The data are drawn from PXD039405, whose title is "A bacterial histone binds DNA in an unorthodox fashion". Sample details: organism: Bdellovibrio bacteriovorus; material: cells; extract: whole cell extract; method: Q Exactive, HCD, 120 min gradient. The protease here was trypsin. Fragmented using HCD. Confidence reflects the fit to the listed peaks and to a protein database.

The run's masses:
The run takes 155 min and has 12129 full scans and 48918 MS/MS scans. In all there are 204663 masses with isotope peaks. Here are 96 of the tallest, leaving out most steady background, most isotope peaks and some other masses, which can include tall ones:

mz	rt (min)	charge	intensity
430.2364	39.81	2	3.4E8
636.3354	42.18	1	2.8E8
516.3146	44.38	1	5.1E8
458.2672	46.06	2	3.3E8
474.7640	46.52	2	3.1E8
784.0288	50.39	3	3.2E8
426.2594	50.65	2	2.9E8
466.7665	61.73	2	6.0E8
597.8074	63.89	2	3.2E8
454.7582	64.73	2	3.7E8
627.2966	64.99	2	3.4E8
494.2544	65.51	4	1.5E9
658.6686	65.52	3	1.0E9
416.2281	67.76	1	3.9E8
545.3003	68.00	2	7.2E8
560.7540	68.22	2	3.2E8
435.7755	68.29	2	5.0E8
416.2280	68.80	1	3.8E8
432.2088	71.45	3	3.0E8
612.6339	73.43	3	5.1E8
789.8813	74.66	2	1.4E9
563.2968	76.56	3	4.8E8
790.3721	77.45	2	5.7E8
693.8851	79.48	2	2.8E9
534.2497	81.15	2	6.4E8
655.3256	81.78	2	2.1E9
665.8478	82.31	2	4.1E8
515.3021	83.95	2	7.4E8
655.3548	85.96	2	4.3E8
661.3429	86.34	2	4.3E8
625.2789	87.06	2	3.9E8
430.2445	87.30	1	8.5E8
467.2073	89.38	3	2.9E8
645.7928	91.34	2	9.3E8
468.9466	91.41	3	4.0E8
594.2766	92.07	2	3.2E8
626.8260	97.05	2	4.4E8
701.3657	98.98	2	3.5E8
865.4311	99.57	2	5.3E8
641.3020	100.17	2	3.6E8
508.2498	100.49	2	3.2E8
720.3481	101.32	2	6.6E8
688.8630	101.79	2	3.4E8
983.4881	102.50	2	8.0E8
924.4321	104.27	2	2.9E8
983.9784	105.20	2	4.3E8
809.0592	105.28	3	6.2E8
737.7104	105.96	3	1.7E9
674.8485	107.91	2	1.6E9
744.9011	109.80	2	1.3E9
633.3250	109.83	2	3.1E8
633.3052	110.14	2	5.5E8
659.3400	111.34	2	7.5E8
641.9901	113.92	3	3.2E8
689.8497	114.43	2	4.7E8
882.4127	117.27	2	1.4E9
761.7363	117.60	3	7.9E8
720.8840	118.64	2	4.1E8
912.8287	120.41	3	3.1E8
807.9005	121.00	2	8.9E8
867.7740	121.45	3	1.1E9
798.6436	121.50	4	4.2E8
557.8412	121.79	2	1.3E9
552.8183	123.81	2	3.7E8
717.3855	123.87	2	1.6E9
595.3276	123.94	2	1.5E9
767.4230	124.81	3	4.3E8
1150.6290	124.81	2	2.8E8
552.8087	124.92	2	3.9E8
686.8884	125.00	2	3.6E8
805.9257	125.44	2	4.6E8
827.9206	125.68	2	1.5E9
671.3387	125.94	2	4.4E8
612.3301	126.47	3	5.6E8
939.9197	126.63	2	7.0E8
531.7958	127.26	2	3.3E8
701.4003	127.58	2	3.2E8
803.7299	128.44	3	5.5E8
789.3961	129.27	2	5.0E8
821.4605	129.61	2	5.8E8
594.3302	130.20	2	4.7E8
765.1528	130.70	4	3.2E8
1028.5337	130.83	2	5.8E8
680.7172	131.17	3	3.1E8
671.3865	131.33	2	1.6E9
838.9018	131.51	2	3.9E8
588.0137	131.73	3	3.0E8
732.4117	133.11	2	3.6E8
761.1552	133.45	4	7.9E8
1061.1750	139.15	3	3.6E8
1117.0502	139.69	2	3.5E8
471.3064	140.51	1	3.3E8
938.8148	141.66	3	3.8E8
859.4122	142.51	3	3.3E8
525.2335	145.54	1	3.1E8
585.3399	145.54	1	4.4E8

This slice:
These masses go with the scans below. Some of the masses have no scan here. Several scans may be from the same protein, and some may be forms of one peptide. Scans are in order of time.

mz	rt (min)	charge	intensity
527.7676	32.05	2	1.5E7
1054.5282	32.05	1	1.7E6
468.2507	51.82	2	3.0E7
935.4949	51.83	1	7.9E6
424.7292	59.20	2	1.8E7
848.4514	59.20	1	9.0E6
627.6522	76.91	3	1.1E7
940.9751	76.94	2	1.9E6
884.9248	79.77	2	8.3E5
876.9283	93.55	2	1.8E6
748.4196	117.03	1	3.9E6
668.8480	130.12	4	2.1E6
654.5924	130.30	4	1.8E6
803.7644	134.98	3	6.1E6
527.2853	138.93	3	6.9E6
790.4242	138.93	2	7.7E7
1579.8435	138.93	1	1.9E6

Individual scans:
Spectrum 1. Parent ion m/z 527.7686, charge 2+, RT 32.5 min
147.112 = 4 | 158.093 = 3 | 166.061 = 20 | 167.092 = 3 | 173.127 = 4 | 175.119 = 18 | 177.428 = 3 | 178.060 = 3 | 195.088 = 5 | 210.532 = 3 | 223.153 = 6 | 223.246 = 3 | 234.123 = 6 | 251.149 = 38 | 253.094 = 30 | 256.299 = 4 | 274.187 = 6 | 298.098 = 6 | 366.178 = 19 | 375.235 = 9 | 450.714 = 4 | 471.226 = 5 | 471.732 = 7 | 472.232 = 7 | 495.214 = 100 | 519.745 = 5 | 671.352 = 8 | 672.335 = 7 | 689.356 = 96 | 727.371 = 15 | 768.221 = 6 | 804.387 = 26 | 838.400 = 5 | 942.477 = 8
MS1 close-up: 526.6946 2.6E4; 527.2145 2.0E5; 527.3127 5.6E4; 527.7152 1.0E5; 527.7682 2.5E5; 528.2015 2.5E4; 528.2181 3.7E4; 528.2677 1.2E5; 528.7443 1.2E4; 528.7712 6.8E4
Call: IHDPTTTNR
P(correct): 99%
Assignments: 158.093 [y1-NH3+], 175.119 [y1+], 223.153 [a2+], 251.149 [b2+], 253.094 [HD internal], 366.178 [b3+], 471.226 [y8++], 671.352 [y6-H2O+], 672.335 [y6-NH3+], 689.356 [y6+], 804.387 [y7+]

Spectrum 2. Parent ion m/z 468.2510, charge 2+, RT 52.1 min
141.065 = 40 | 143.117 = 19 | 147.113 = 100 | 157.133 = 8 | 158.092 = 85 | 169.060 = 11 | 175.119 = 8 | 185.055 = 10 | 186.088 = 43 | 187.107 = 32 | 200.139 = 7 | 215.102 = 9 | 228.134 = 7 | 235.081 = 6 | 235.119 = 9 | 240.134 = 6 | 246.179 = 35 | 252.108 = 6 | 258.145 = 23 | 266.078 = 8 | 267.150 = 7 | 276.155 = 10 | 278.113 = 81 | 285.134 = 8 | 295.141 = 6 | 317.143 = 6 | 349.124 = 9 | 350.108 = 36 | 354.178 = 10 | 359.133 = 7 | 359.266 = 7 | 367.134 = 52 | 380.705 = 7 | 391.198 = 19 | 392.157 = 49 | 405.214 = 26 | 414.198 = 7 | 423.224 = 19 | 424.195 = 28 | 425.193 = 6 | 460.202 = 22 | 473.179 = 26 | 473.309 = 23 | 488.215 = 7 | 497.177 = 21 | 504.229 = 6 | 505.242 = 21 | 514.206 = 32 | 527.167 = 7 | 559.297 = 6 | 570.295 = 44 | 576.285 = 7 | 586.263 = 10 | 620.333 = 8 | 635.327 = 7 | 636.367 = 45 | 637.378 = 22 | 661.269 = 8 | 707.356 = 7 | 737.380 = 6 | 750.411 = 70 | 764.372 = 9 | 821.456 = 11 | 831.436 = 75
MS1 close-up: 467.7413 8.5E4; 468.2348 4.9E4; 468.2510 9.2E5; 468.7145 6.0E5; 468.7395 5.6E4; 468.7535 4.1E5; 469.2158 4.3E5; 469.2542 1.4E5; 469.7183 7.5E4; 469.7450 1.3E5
Call: NANYNIVK
P(correct): 99%
Assignments: 147.113 [y1+], 158.092 [a2+], 169.060 [b2-NH3+], 186.088 [b2+], 246.179 [y2+], 359.266 [y3+], 391.198 [YNI internal], 392.157 [NYN internal], 473.309 [y4+], 505.242 [NYNI internal], 636.367 [y5+], 750.411 [y6+], 821.456 [y7+]

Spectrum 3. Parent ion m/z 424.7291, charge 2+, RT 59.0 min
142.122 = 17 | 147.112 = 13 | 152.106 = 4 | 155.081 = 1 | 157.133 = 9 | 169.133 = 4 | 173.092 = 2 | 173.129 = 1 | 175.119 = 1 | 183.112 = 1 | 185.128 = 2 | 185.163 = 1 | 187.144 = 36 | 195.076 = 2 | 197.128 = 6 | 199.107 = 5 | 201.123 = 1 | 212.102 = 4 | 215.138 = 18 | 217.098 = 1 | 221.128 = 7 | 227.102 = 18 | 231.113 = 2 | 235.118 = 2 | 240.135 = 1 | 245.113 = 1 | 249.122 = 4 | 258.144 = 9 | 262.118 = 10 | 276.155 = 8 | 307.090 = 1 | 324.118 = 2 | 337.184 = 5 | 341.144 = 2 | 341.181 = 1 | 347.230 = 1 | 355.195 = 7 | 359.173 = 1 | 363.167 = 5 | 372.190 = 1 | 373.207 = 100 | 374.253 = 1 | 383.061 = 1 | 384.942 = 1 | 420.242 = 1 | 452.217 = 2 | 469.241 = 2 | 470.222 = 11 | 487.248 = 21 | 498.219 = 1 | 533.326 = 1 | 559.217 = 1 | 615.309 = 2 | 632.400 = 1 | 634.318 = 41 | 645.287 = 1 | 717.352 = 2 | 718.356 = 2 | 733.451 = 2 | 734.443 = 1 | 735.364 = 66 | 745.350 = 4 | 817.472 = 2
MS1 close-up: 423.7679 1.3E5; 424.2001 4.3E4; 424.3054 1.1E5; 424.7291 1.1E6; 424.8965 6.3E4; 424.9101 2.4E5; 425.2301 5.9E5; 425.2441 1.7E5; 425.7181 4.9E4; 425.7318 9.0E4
Call: ITFNPEK
P(correct): 99%
Assignments: 147.112 [y1+], 187.144 [a2+], 197.128 [b2-H2O+], 199.107 [PE-CO internal], 212.102 [NP internal], 215.138 [b2+], 221.128 [TF-CO internal], 227.102 [PE internal], 231.113 [TF-H2O internal], 249.122 [TF internal], 258.144 [y2-H2O+], 262.118 [FN internal], 276.155 [y2+], 341.144 [NPE internal], 355.195 [y3-H2O+], 363.167 [TFN internal], 373.207 [y3+], 469.241 [y4-H2O+], 470.222 [y4-NH3+], 487.248 [y4+], 634.318 [y5+], 717.352 [y6-H2O+], 735.364 [y6+]

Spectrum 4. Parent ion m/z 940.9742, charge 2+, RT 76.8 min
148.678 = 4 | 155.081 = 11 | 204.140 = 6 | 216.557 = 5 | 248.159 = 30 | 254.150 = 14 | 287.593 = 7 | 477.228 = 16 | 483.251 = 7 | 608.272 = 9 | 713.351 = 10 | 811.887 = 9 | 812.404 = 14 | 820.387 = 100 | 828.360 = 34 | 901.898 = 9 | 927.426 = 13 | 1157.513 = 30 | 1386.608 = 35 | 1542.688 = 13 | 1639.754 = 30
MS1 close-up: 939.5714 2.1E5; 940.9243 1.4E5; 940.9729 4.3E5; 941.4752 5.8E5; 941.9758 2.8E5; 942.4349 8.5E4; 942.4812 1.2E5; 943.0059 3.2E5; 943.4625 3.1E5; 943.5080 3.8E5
Call: KLPGVTQTEVGYMGGDTK
P(correct): 99%
Assignments: 155.081 [PG internal], 248.159 [y2+], 254.150 [PGV internal], 477.228 [y5+], 483.251 [PGVTQ internal], 608.272 [y6+], 811.887 [y16-NH3++], 820.387 [y16++], 828.360 [y8+], 927.426 [y9+], 1157.513 [y11+], 1386.608 [y13+], 1542.688 [y15+], 1639.754 [y16+]

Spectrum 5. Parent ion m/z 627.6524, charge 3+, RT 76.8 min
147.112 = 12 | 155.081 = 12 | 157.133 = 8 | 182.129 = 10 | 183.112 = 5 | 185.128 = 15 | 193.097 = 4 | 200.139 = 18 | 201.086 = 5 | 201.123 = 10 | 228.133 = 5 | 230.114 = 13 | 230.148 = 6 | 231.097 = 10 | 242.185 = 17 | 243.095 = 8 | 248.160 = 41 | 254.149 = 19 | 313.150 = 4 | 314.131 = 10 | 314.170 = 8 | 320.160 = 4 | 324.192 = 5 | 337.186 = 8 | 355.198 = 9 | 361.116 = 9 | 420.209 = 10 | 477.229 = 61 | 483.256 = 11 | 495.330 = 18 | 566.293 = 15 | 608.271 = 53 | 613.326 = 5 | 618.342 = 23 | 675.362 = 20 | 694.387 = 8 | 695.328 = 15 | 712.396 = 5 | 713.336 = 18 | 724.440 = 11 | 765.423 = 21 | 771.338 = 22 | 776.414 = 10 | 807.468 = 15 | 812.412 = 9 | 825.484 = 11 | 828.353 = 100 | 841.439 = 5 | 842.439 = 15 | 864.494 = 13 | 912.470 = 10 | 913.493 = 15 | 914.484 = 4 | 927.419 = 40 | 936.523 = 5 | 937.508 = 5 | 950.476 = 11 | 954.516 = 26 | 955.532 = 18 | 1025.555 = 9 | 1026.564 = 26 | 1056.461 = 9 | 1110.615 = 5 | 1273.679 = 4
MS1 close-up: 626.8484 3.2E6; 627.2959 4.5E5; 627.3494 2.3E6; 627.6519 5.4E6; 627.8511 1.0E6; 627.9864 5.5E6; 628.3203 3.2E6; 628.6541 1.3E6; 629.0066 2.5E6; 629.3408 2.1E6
The same neutral mass as scan 4, at another charge and at about the same time. Shared peaks include that scan's y2+, y5+, y6+, y8+ and y9+.
Call: KLPGVTQTEVGYMGGDTK
P(correct): 99%
Assignments: 147.112 [y1+], 155.081 [PG internal], 183.112 [VT-H2O internal], 201.123 [VT internal], 230.114 [y5-H2O++], 230.148 [y2-H2O+], 231.097 [TE internal], 242.185 [b2+], 248.160 [y2+], 254.149 [PGV internal], 320.160 [VGY internal], 355.198 [PGVT internal], 361.116 [MGGD internal], 420.209 [y4+], 477.229 [y5+], 483.256 [PGVTQ internal], 495.330 [b5+], 608.271 [y6+], 724.440 [b7+], 771.338 [y7+], 807.468 [b8-H2O+], 825.484 [b8+], 828.353 [y8+], 927.419 [y9+], 936.523 [b9-H2O+], 937.508 [b9-NH3+], 954.516 [b9+], 1056.461 [y10+], 1110.615 [b11+], 1273.679 [b12+]

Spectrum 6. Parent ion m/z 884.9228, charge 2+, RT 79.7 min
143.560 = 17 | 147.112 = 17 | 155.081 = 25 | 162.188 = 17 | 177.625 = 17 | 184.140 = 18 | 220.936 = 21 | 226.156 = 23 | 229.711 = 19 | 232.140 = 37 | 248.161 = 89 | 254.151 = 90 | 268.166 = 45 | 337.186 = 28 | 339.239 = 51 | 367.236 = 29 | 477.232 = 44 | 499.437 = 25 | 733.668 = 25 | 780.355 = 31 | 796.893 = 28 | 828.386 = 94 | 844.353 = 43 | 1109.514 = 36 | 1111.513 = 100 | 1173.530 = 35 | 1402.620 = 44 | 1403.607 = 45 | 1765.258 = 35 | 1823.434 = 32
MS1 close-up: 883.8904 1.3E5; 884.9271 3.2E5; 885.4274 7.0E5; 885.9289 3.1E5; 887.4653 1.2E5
Relative to scan 5, the neutral mass is about 112.10 Da lighter. The peaks in common include that scan's y1+, y2+ and y5+.
Call: LPGVTQTEVGYM[Oxidation]GGDTK
P(correct): 99%
Assignments: 147.112 [y1+], 248.161 [y2+], 254.151 [PGV internal], 268.166 [b3+], 339.239 [a4+], 367.236 [b4+], 477.232 [y5+], 780.355 [y8-CH4SO+], 828.386 [y16++], 844.353 [y8+], 1109.514 [y11-CH4SO+], 1402.620 [y13+]

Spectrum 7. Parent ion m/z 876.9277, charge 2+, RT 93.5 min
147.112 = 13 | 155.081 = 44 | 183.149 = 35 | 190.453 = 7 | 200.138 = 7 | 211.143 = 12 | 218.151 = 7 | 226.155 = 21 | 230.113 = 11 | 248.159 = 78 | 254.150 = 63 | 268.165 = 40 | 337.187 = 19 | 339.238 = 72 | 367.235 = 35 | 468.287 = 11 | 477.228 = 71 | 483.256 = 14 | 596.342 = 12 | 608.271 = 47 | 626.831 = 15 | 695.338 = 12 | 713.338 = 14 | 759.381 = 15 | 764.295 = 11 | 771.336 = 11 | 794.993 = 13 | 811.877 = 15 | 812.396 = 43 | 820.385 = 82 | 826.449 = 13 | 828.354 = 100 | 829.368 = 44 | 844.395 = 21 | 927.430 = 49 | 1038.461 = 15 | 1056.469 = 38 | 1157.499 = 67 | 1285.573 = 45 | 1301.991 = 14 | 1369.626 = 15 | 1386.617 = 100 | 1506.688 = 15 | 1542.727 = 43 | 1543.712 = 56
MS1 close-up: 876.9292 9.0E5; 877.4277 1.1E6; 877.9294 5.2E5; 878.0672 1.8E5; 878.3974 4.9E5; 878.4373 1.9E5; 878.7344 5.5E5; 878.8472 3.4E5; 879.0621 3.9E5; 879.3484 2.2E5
Against scan 6, the neutral mass is about 15.99 Da lighter. The peaks in common include that scan's b3+, b4+, y1+, y2+ and y5+. Shifted by that mass, divided by the ion's charge: scan 6's y8+ to 828.354, y13+ to 1386.617, y16++ to 820.385.
Call: LPGVTQTEVGYMGGDTK
P(correct): 99%
Assignments: 147.112 [y1+], 155.081 [PG internal], 183.149 [a2+], 211.143 [b2+], 230.113 [TQ internal], 248.159 [y2+], 254.150 [PGV internal], 268.165 [b3+], 339.238 [a4+], 367.235 [b4+], 468.287 [b5+], 477.228 [y5+], 483.256 [PGVTQ internal], 596.342 [b6+], 608.271 [y6+], 771.336 [y7+], 811.877 [y16-NH3++], 820.385 [y16++], 828.354 [y8+], 927.430 [y9+], 1038.461 [y10-H2O+], 1056.469 [y10+], 1157.499 [y11+], 1285.573 [y12+], 1386.617 [y13+], 1542.727 [y15+]

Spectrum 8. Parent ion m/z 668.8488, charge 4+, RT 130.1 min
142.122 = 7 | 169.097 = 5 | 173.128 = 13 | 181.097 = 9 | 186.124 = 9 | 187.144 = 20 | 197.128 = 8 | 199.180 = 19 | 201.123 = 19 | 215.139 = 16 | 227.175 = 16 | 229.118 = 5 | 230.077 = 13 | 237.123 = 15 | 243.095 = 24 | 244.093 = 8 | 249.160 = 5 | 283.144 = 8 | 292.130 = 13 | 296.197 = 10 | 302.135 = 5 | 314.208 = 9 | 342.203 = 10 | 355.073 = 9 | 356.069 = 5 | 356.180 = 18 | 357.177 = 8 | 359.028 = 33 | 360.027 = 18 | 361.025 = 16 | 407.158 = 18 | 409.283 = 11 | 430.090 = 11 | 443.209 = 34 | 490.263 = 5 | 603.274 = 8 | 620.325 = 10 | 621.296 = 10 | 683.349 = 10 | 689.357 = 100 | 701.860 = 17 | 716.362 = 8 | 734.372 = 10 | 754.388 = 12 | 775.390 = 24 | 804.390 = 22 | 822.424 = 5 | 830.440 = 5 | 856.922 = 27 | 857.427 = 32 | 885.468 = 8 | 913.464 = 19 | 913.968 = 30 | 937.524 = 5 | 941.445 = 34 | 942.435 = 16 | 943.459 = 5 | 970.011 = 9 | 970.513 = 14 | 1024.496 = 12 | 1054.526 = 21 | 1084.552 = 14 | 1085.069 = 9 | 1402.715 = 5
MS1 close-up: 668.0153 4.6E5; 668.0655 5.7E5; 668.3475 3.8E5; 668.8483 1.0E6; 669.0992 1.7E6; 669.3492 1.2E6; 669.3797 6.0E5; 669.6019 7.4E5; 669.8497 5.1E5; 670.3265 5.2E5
Call: ITYQDLLLYFYK[Carbamidomethyl]IHDPTTTNR
P(correct): 90%
Assignments: 187.144 [a2+], 197.128 [b2-H2O+], 199.180 [LL-CO internal], 201.123 [DL-CO internal], 215.139 [b2+], 227.175 [LL internal], 229.118 [DL internal], 244.093 [QD internal], 292.130 [YQ internal], 342.203 [DLL internal], 357.177 [QDL internal], 407.158 [YQD internal], 603.274 [b5-H2O+], 620.325 [y10++], 689.357 [y6+], 701.860 [y11++], 716.362 [b6-H2O+], 734.372 [b6+], 775.390 [y12++], 804.390 [y7+], 856.922 [y13++], 857.427 [y13++ isotope], 913.464 [y14++], 913.968 [y14++ isotope], 941.445 [y8+], 970.011 [y15++], 970.513 [y15++ isotope], 1054.526 [y9+], 1402.715 [y11+]

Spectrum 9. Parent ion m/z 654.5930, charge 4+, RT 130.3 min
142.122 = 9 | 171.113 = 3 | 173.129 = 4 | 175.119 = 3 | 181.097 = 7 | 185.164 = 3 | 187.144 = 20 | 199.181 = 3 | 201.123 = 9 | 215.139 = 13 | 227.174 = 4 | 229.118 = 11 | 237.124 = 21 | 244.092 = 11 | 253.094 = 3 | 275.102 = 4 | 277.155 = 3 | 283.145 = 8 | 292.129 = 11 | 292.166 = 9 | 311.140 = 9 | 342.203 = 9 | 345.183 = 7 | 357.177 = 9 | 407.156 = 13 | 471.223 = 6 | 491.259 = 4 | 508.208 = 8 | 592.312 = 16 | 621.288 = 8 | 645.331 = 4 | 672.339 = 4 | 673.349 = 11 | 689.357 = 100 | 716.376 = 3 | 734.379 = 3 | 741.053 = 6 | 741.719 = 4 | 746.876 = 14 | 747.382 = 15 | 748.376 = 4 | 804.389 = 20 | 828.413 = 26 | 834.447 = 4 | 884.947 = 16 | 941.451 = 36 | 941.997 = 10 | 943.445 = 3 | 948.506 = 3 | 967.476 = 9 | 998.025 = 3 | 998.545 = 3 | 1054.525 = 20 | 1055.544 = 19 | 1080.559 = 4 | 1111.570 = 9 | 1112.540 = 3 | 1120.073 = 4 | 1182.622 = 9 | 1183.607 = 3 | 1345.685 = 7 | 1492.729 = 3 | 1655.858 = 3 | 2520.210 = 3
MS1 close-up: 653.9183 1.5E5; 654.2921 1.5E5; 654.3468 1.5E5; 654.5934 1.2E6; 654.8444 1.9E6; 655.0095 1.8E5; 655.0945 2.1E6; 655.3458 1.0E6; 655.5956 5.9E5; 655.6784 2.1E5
Relative to scan 8, this peptide measures about 57.02 Da lighter. The peaks in common include that scan's b2+, b6+, y6+, y7+, y8+ and y9+. Shifted by that mass, divided by the ion's charge: that scan's y11+ to 1345.685, y11++ to 673.349, y12++ to 746.876, y13++ to 828.413, y14++ to 884.947.
Call: ITYQDLLLYFYKIHDPTTTNR
P(correct): 99%
Assignments: 175.119 [y1+], 187.144 [a2+], 199.181 [LL-CO internal], 201.123 [DL-CO internal], 215.139 [b2+], 227.174 [LL internal], 229.118 [DL internal], 237.124 [y4-H2O++], 244.092 [QD internal], 253.094 [HD internal], 277.155 [LY internal], 283.145 [YF-CO internal], 292.129 [YQ internal], 292.166 [YK internal], 311.140 [YF internal], 342.203 [DLL internal], 345.183 [y6++], 357.177 [QDL internal], 407.156 [YQD internal], 471.223 [y8++], 491.259 [y4+], 592.312 [y5+], 621.288 [b5+], 672.339 [y6-NH3+], 673.349 [y11++], 689.357 [y6+], 734.379 [b6+], 746.876 [y12++], 747.382 [y12++ isotope], 804.389 [y7+], 828.413 [y13++], 884.947 [y14++], 941.451 [y8+], 998.025 [y16++], 1054.525 [y9+], 1055.544 [y17++], 1182.622 [y10+], 1345.685 [y11+], 1492.729 [y12+]

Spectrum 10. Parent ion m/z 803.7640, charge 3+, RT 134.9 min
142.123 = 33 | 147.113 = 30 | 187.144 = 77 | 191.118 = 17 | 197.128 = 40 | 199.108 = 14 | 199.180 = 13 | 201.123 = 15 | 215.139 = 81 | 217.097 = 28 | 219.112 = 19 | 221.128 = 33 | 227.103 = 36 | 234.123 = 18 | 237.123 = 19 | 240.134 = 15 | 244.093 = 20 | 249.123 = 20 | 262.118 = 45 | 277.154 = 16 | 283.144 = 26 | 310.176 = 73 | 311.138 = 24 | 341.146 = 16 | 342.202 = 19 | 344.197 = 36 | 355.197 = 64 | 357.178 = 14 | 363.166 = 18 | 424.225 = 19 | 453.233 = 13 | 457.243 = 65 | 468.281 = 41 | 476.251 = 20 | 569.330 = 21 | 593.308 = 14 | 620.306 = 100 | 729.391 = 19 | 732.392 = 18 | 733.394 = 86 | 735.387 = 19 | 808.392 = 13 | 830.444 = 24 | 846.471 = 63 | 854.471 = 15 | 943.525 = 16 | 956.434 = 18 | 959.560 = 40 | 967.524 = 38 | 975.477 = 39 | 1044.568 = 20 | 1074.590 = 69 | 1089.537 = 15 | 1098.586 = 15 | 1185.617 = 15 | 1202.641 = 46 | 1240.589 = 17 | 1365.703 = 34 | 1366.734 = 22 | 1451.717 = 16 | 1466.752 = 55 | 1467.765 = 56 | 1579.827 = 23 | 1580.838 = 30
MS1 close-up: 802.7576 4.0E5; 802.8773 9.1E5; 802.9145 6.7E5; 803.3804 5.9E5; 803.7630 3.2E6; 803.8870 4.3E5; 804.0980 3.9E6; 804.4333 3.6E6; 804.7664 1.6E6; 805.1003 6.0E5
Call: ITFNPEKITYQDLLLYFYK
P(correct): 99%
Assignments: 147.113 [y1+], 187.144 [a2+], 197.128 [b2-H2O+], 199.108 [PE-CO internal], 215.139 [b2+], 221.128 [TF-CO internal], 227.103 [PE internal], 234.123 [FN-CO internal], 244.093 [QD internal], 249.123 [TF internal], 262.118 [FN internal], 277.154 [LY internal], 283.144 [YF-CO internal], 310.176 [y2+], 311.138 [YF internal], 341.146 [NPE internal], 342.202 [DLL internal], 344.197 [b3-H2O+], 355.197 [PEK internal], 357.178 [QDL internal], 363.166 [TFN internal], 424.225 [LYF internal], 457.243 [y3+], 468.281 [PEKI internal], 476.251 [b4+], 569.330 [PEKIT internal], 593.308 [y9-NH3++], 620.306 [y4+], 732.392 [PEKITY internal], 733.394 [y5+], 830.444 [b7+], 846.471 [y6+], 854.471 [y13++], 943.525 [b8+], 959.560 [y7+], 967.524 [y15++], 1044.568 [b9+], 1074.590 [y8+], 1185.617 [y9-NH3+], 1202.641 [y9+], 1365.703 [y10+], 1466.752 [y11+], 1467.765 [y11+ isotope], 1579.827 [y12+], 1580.838 [y12+ isotope]

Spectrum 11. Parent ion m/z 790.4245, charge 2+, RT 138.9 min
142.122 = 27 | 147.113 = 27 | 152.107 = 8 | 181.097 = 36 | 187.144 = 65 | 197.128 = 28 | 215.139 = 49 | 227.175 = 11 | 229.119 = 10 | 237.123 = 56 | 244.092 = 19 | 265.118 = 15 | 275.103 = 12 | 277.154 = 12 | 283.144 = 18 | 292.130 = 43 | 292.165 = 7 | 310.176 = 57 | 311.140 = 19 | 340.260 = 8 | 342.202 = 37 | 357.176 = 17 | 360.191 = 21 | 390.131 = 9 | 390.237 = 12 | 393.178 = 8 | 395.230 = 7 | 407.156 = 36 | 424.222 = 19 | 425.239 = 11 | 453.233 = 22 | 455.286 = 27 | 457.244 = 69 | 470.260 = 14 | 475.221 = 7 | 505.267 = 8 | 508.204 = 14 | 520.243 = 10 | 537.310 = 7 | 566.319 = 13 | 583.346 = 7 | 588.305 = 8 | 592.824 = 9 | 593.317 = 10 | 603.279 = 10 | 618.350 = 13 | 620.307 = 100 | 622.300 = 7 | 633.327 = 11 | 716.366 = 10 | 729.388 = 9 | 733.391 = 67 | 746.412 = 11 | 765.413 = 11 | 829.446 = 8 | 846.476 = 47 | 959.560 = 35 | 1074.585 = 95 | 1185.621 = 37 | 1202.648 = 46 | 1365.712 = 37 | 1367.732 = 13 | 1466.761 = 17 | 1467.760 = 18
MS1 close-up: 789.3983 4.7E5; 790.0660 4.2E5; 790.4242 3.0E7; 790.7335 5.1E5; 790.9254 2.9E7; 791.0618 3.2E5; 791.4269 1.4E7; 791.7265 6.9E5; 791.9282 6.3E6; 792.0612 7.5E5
Relative to scan 10, the neutral mass is about 829.44 Da lighter. Recurring here: that scan's y4+, y5+, y6+, y7+, y8+, y9+, y10+ and y11+.
Call: ITYQDLLLYFYK
P(correct): 99%
Assignments: 147.113 [y1+], 187.144 [a2+], 197.128 [b2-H2O+], 215.139 [b2+], 227.175 [LL internal], 229.119 [DL internal], 237.123 [TY-CO internal], 244.092 [QD internal], 265.118 [TY internal], 277.154 [LY internal], 283.144 [YF-CO internal], 292.130 [YQ internal], 292.165 [y2-H2O+], 310.176 [y2+], 311.140 [YF internal], 340.260 [LLL internal], 342.202 [DLL internal], 357.176 [QDL internal], 360.191 [b3-H2O+], 390.237 [LLY internal], 393.178 [TYQ internal], 407.156 [YQD internal], 424.222 [LYF internal], 455.286 [DLLL internal], 457.244 [y3+], 470.260 [QDLL internal], 508.204 [TYQD internal], 520.243 [YQDL internal], 537.310 [LLYF internal], 592.824 [y9-H2O++], 593.317 [y9-NH3++], 603.279 [b5-H2O+], 620.307 [y4+], 716.366 [b6-H2O+], 733.391 [y5+], 829.446 [b7-H2O+], 846.476 [y6+], 959.560 [y7+], 1074.585 [y8+], 1185.621 [y9-NH3+], 1202.648 [y9+], 1365.712 [y10+], 1466.761 [y11+], 1467.760 [y11+ isotope]

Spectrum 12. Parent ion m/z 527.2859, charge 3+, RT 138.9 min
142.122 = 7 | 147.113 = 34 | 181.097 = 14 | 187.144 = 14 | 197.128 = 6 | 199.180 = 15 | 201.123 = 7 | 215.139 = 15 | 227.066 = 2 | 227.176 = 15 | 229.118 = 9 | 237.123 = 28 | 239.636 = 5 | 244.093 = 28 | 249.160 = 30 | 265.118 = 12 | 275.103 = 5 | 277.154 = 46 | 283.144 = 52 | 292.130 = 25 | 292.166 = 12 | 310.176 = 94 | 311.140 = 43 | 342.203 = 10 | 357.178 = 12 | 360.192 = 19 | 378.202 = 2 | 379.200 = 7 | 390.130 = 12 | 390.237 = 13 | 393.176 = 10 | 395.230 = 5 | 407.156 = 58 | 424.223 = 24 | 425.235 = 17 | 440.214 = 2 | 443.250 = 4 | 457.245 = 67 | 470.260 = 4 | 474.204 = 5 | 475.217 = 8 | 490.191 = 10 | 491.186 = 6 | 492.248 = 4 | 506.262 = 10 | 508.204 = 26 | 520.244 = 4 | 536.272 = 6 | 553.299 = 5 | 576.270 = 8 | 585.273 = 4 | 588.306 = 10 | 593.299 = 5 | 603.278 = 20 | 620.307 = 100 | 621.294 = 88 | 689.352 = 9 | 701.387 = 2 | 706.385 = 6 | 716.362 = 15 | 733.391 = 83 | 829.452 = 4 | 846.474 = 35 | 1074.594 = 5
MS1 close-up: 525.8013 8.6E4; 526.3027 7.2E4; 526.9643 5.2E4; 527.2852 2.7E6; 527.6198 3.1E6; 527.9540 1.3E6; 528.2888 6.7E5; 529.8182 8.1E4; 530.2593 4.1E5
The same neutral mass as scan 11, at another charge and at about the same time. Recurring here: scan 11's b2+, y1+, y2+, y3+, y4+, y5+, y6+ and y8+.
Call: ITYQDLLLYFYK
P(correct): 99%
Assignments: 147.113 [y1+], 187.144 [a2+], 197.128 [b2-H2O+], 199.180 [LL-CO internal], 201.123 [DL-CO internal], 215.139 [b2+], 227.176 [LL internal], 229.118 [DL internal], 237.123 [TY-CO internal], 244.093 [QD internal], 249.160 [LY-CO internal], 265.118 [TY internal], 277.154 [LY internal], 283.144 [YF-CO internal], 292.130 [YQ internal], 292.166 [y2-H2O+], 310.176 [y2+], 311.140 [YF internal], 342.203 [DLL internal], 357.178 [QDL internal], 360.192 [b3-H2O+], 378.202 [b3+], 390.237 [LLY internal], 393.176 [TYQ internal], 407.156 [YQD internal], 424.223 [LYF internal], 440.214 [y3-NH3+], 457.245 [y3+], 470.260 [QDLL internal], 474.204 [YFY internal], 506.262 [b4+], 508.204 [TYQD internal], 603.278 [b5-H2O+], 620.307 [y4+], 621.294 [b5+], 716.362 [b6-H2O+], 733.391 [y5+], 829.452 [b7-H2O+], 846.474 [y6+], 1074.594 [y8+]

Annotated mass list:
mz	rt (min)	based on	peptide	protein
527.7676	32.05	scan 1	IHDPTTTNR	msrA
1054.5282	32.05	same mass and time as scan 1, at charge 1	IHDPTTTNR	msrA
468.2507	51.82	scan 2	NANYNIVK	msrA
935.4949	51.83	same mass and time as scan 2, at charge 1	NANYNIVK	msrA
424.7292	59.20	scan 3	ITFNPEK	msrA
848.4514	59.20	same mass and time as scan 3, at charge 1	ITFNPEK	msrA
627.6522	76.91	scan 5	KLPGVTQTEVGYMGGDTK	msrA
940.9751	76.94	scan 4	KLPGVTQTEVGYMGGDTK	msrA
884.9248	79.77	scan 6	LPGVTQTEVGYM[Oxidation]GGDTK	msrA
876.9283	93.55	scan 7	LPGVTQTEVGYMGGDTK	msrA
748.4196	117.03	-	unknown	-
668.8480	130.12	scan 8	ITYQDLLLYFYK[Carbamidomethyl]IHDPTTTNR	msrA
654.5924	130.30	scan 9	ITYQDLLLYFYKIHDPTTTNR	msrA
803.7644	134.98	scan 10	ITFNPEKITYQDLLLYFYK	msrA
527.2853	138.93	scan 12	ITYQDLLLYFYK	msrA
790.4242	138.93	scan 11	ITYQDLLLYFYK	msrA
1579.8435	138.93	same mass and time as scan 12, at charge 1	ITYQDLLLYFYK	msrA

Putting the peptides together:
- Scans 1, 2, 3, 4, 5, 6, 7, 8, 9, 10, 11 and 12: 8 peptides of Peptide methionine sulfoxide reductase MsrA (msrA, Q6MP12). These scans cover residues 55-80 and 92-119 of its 200 residues.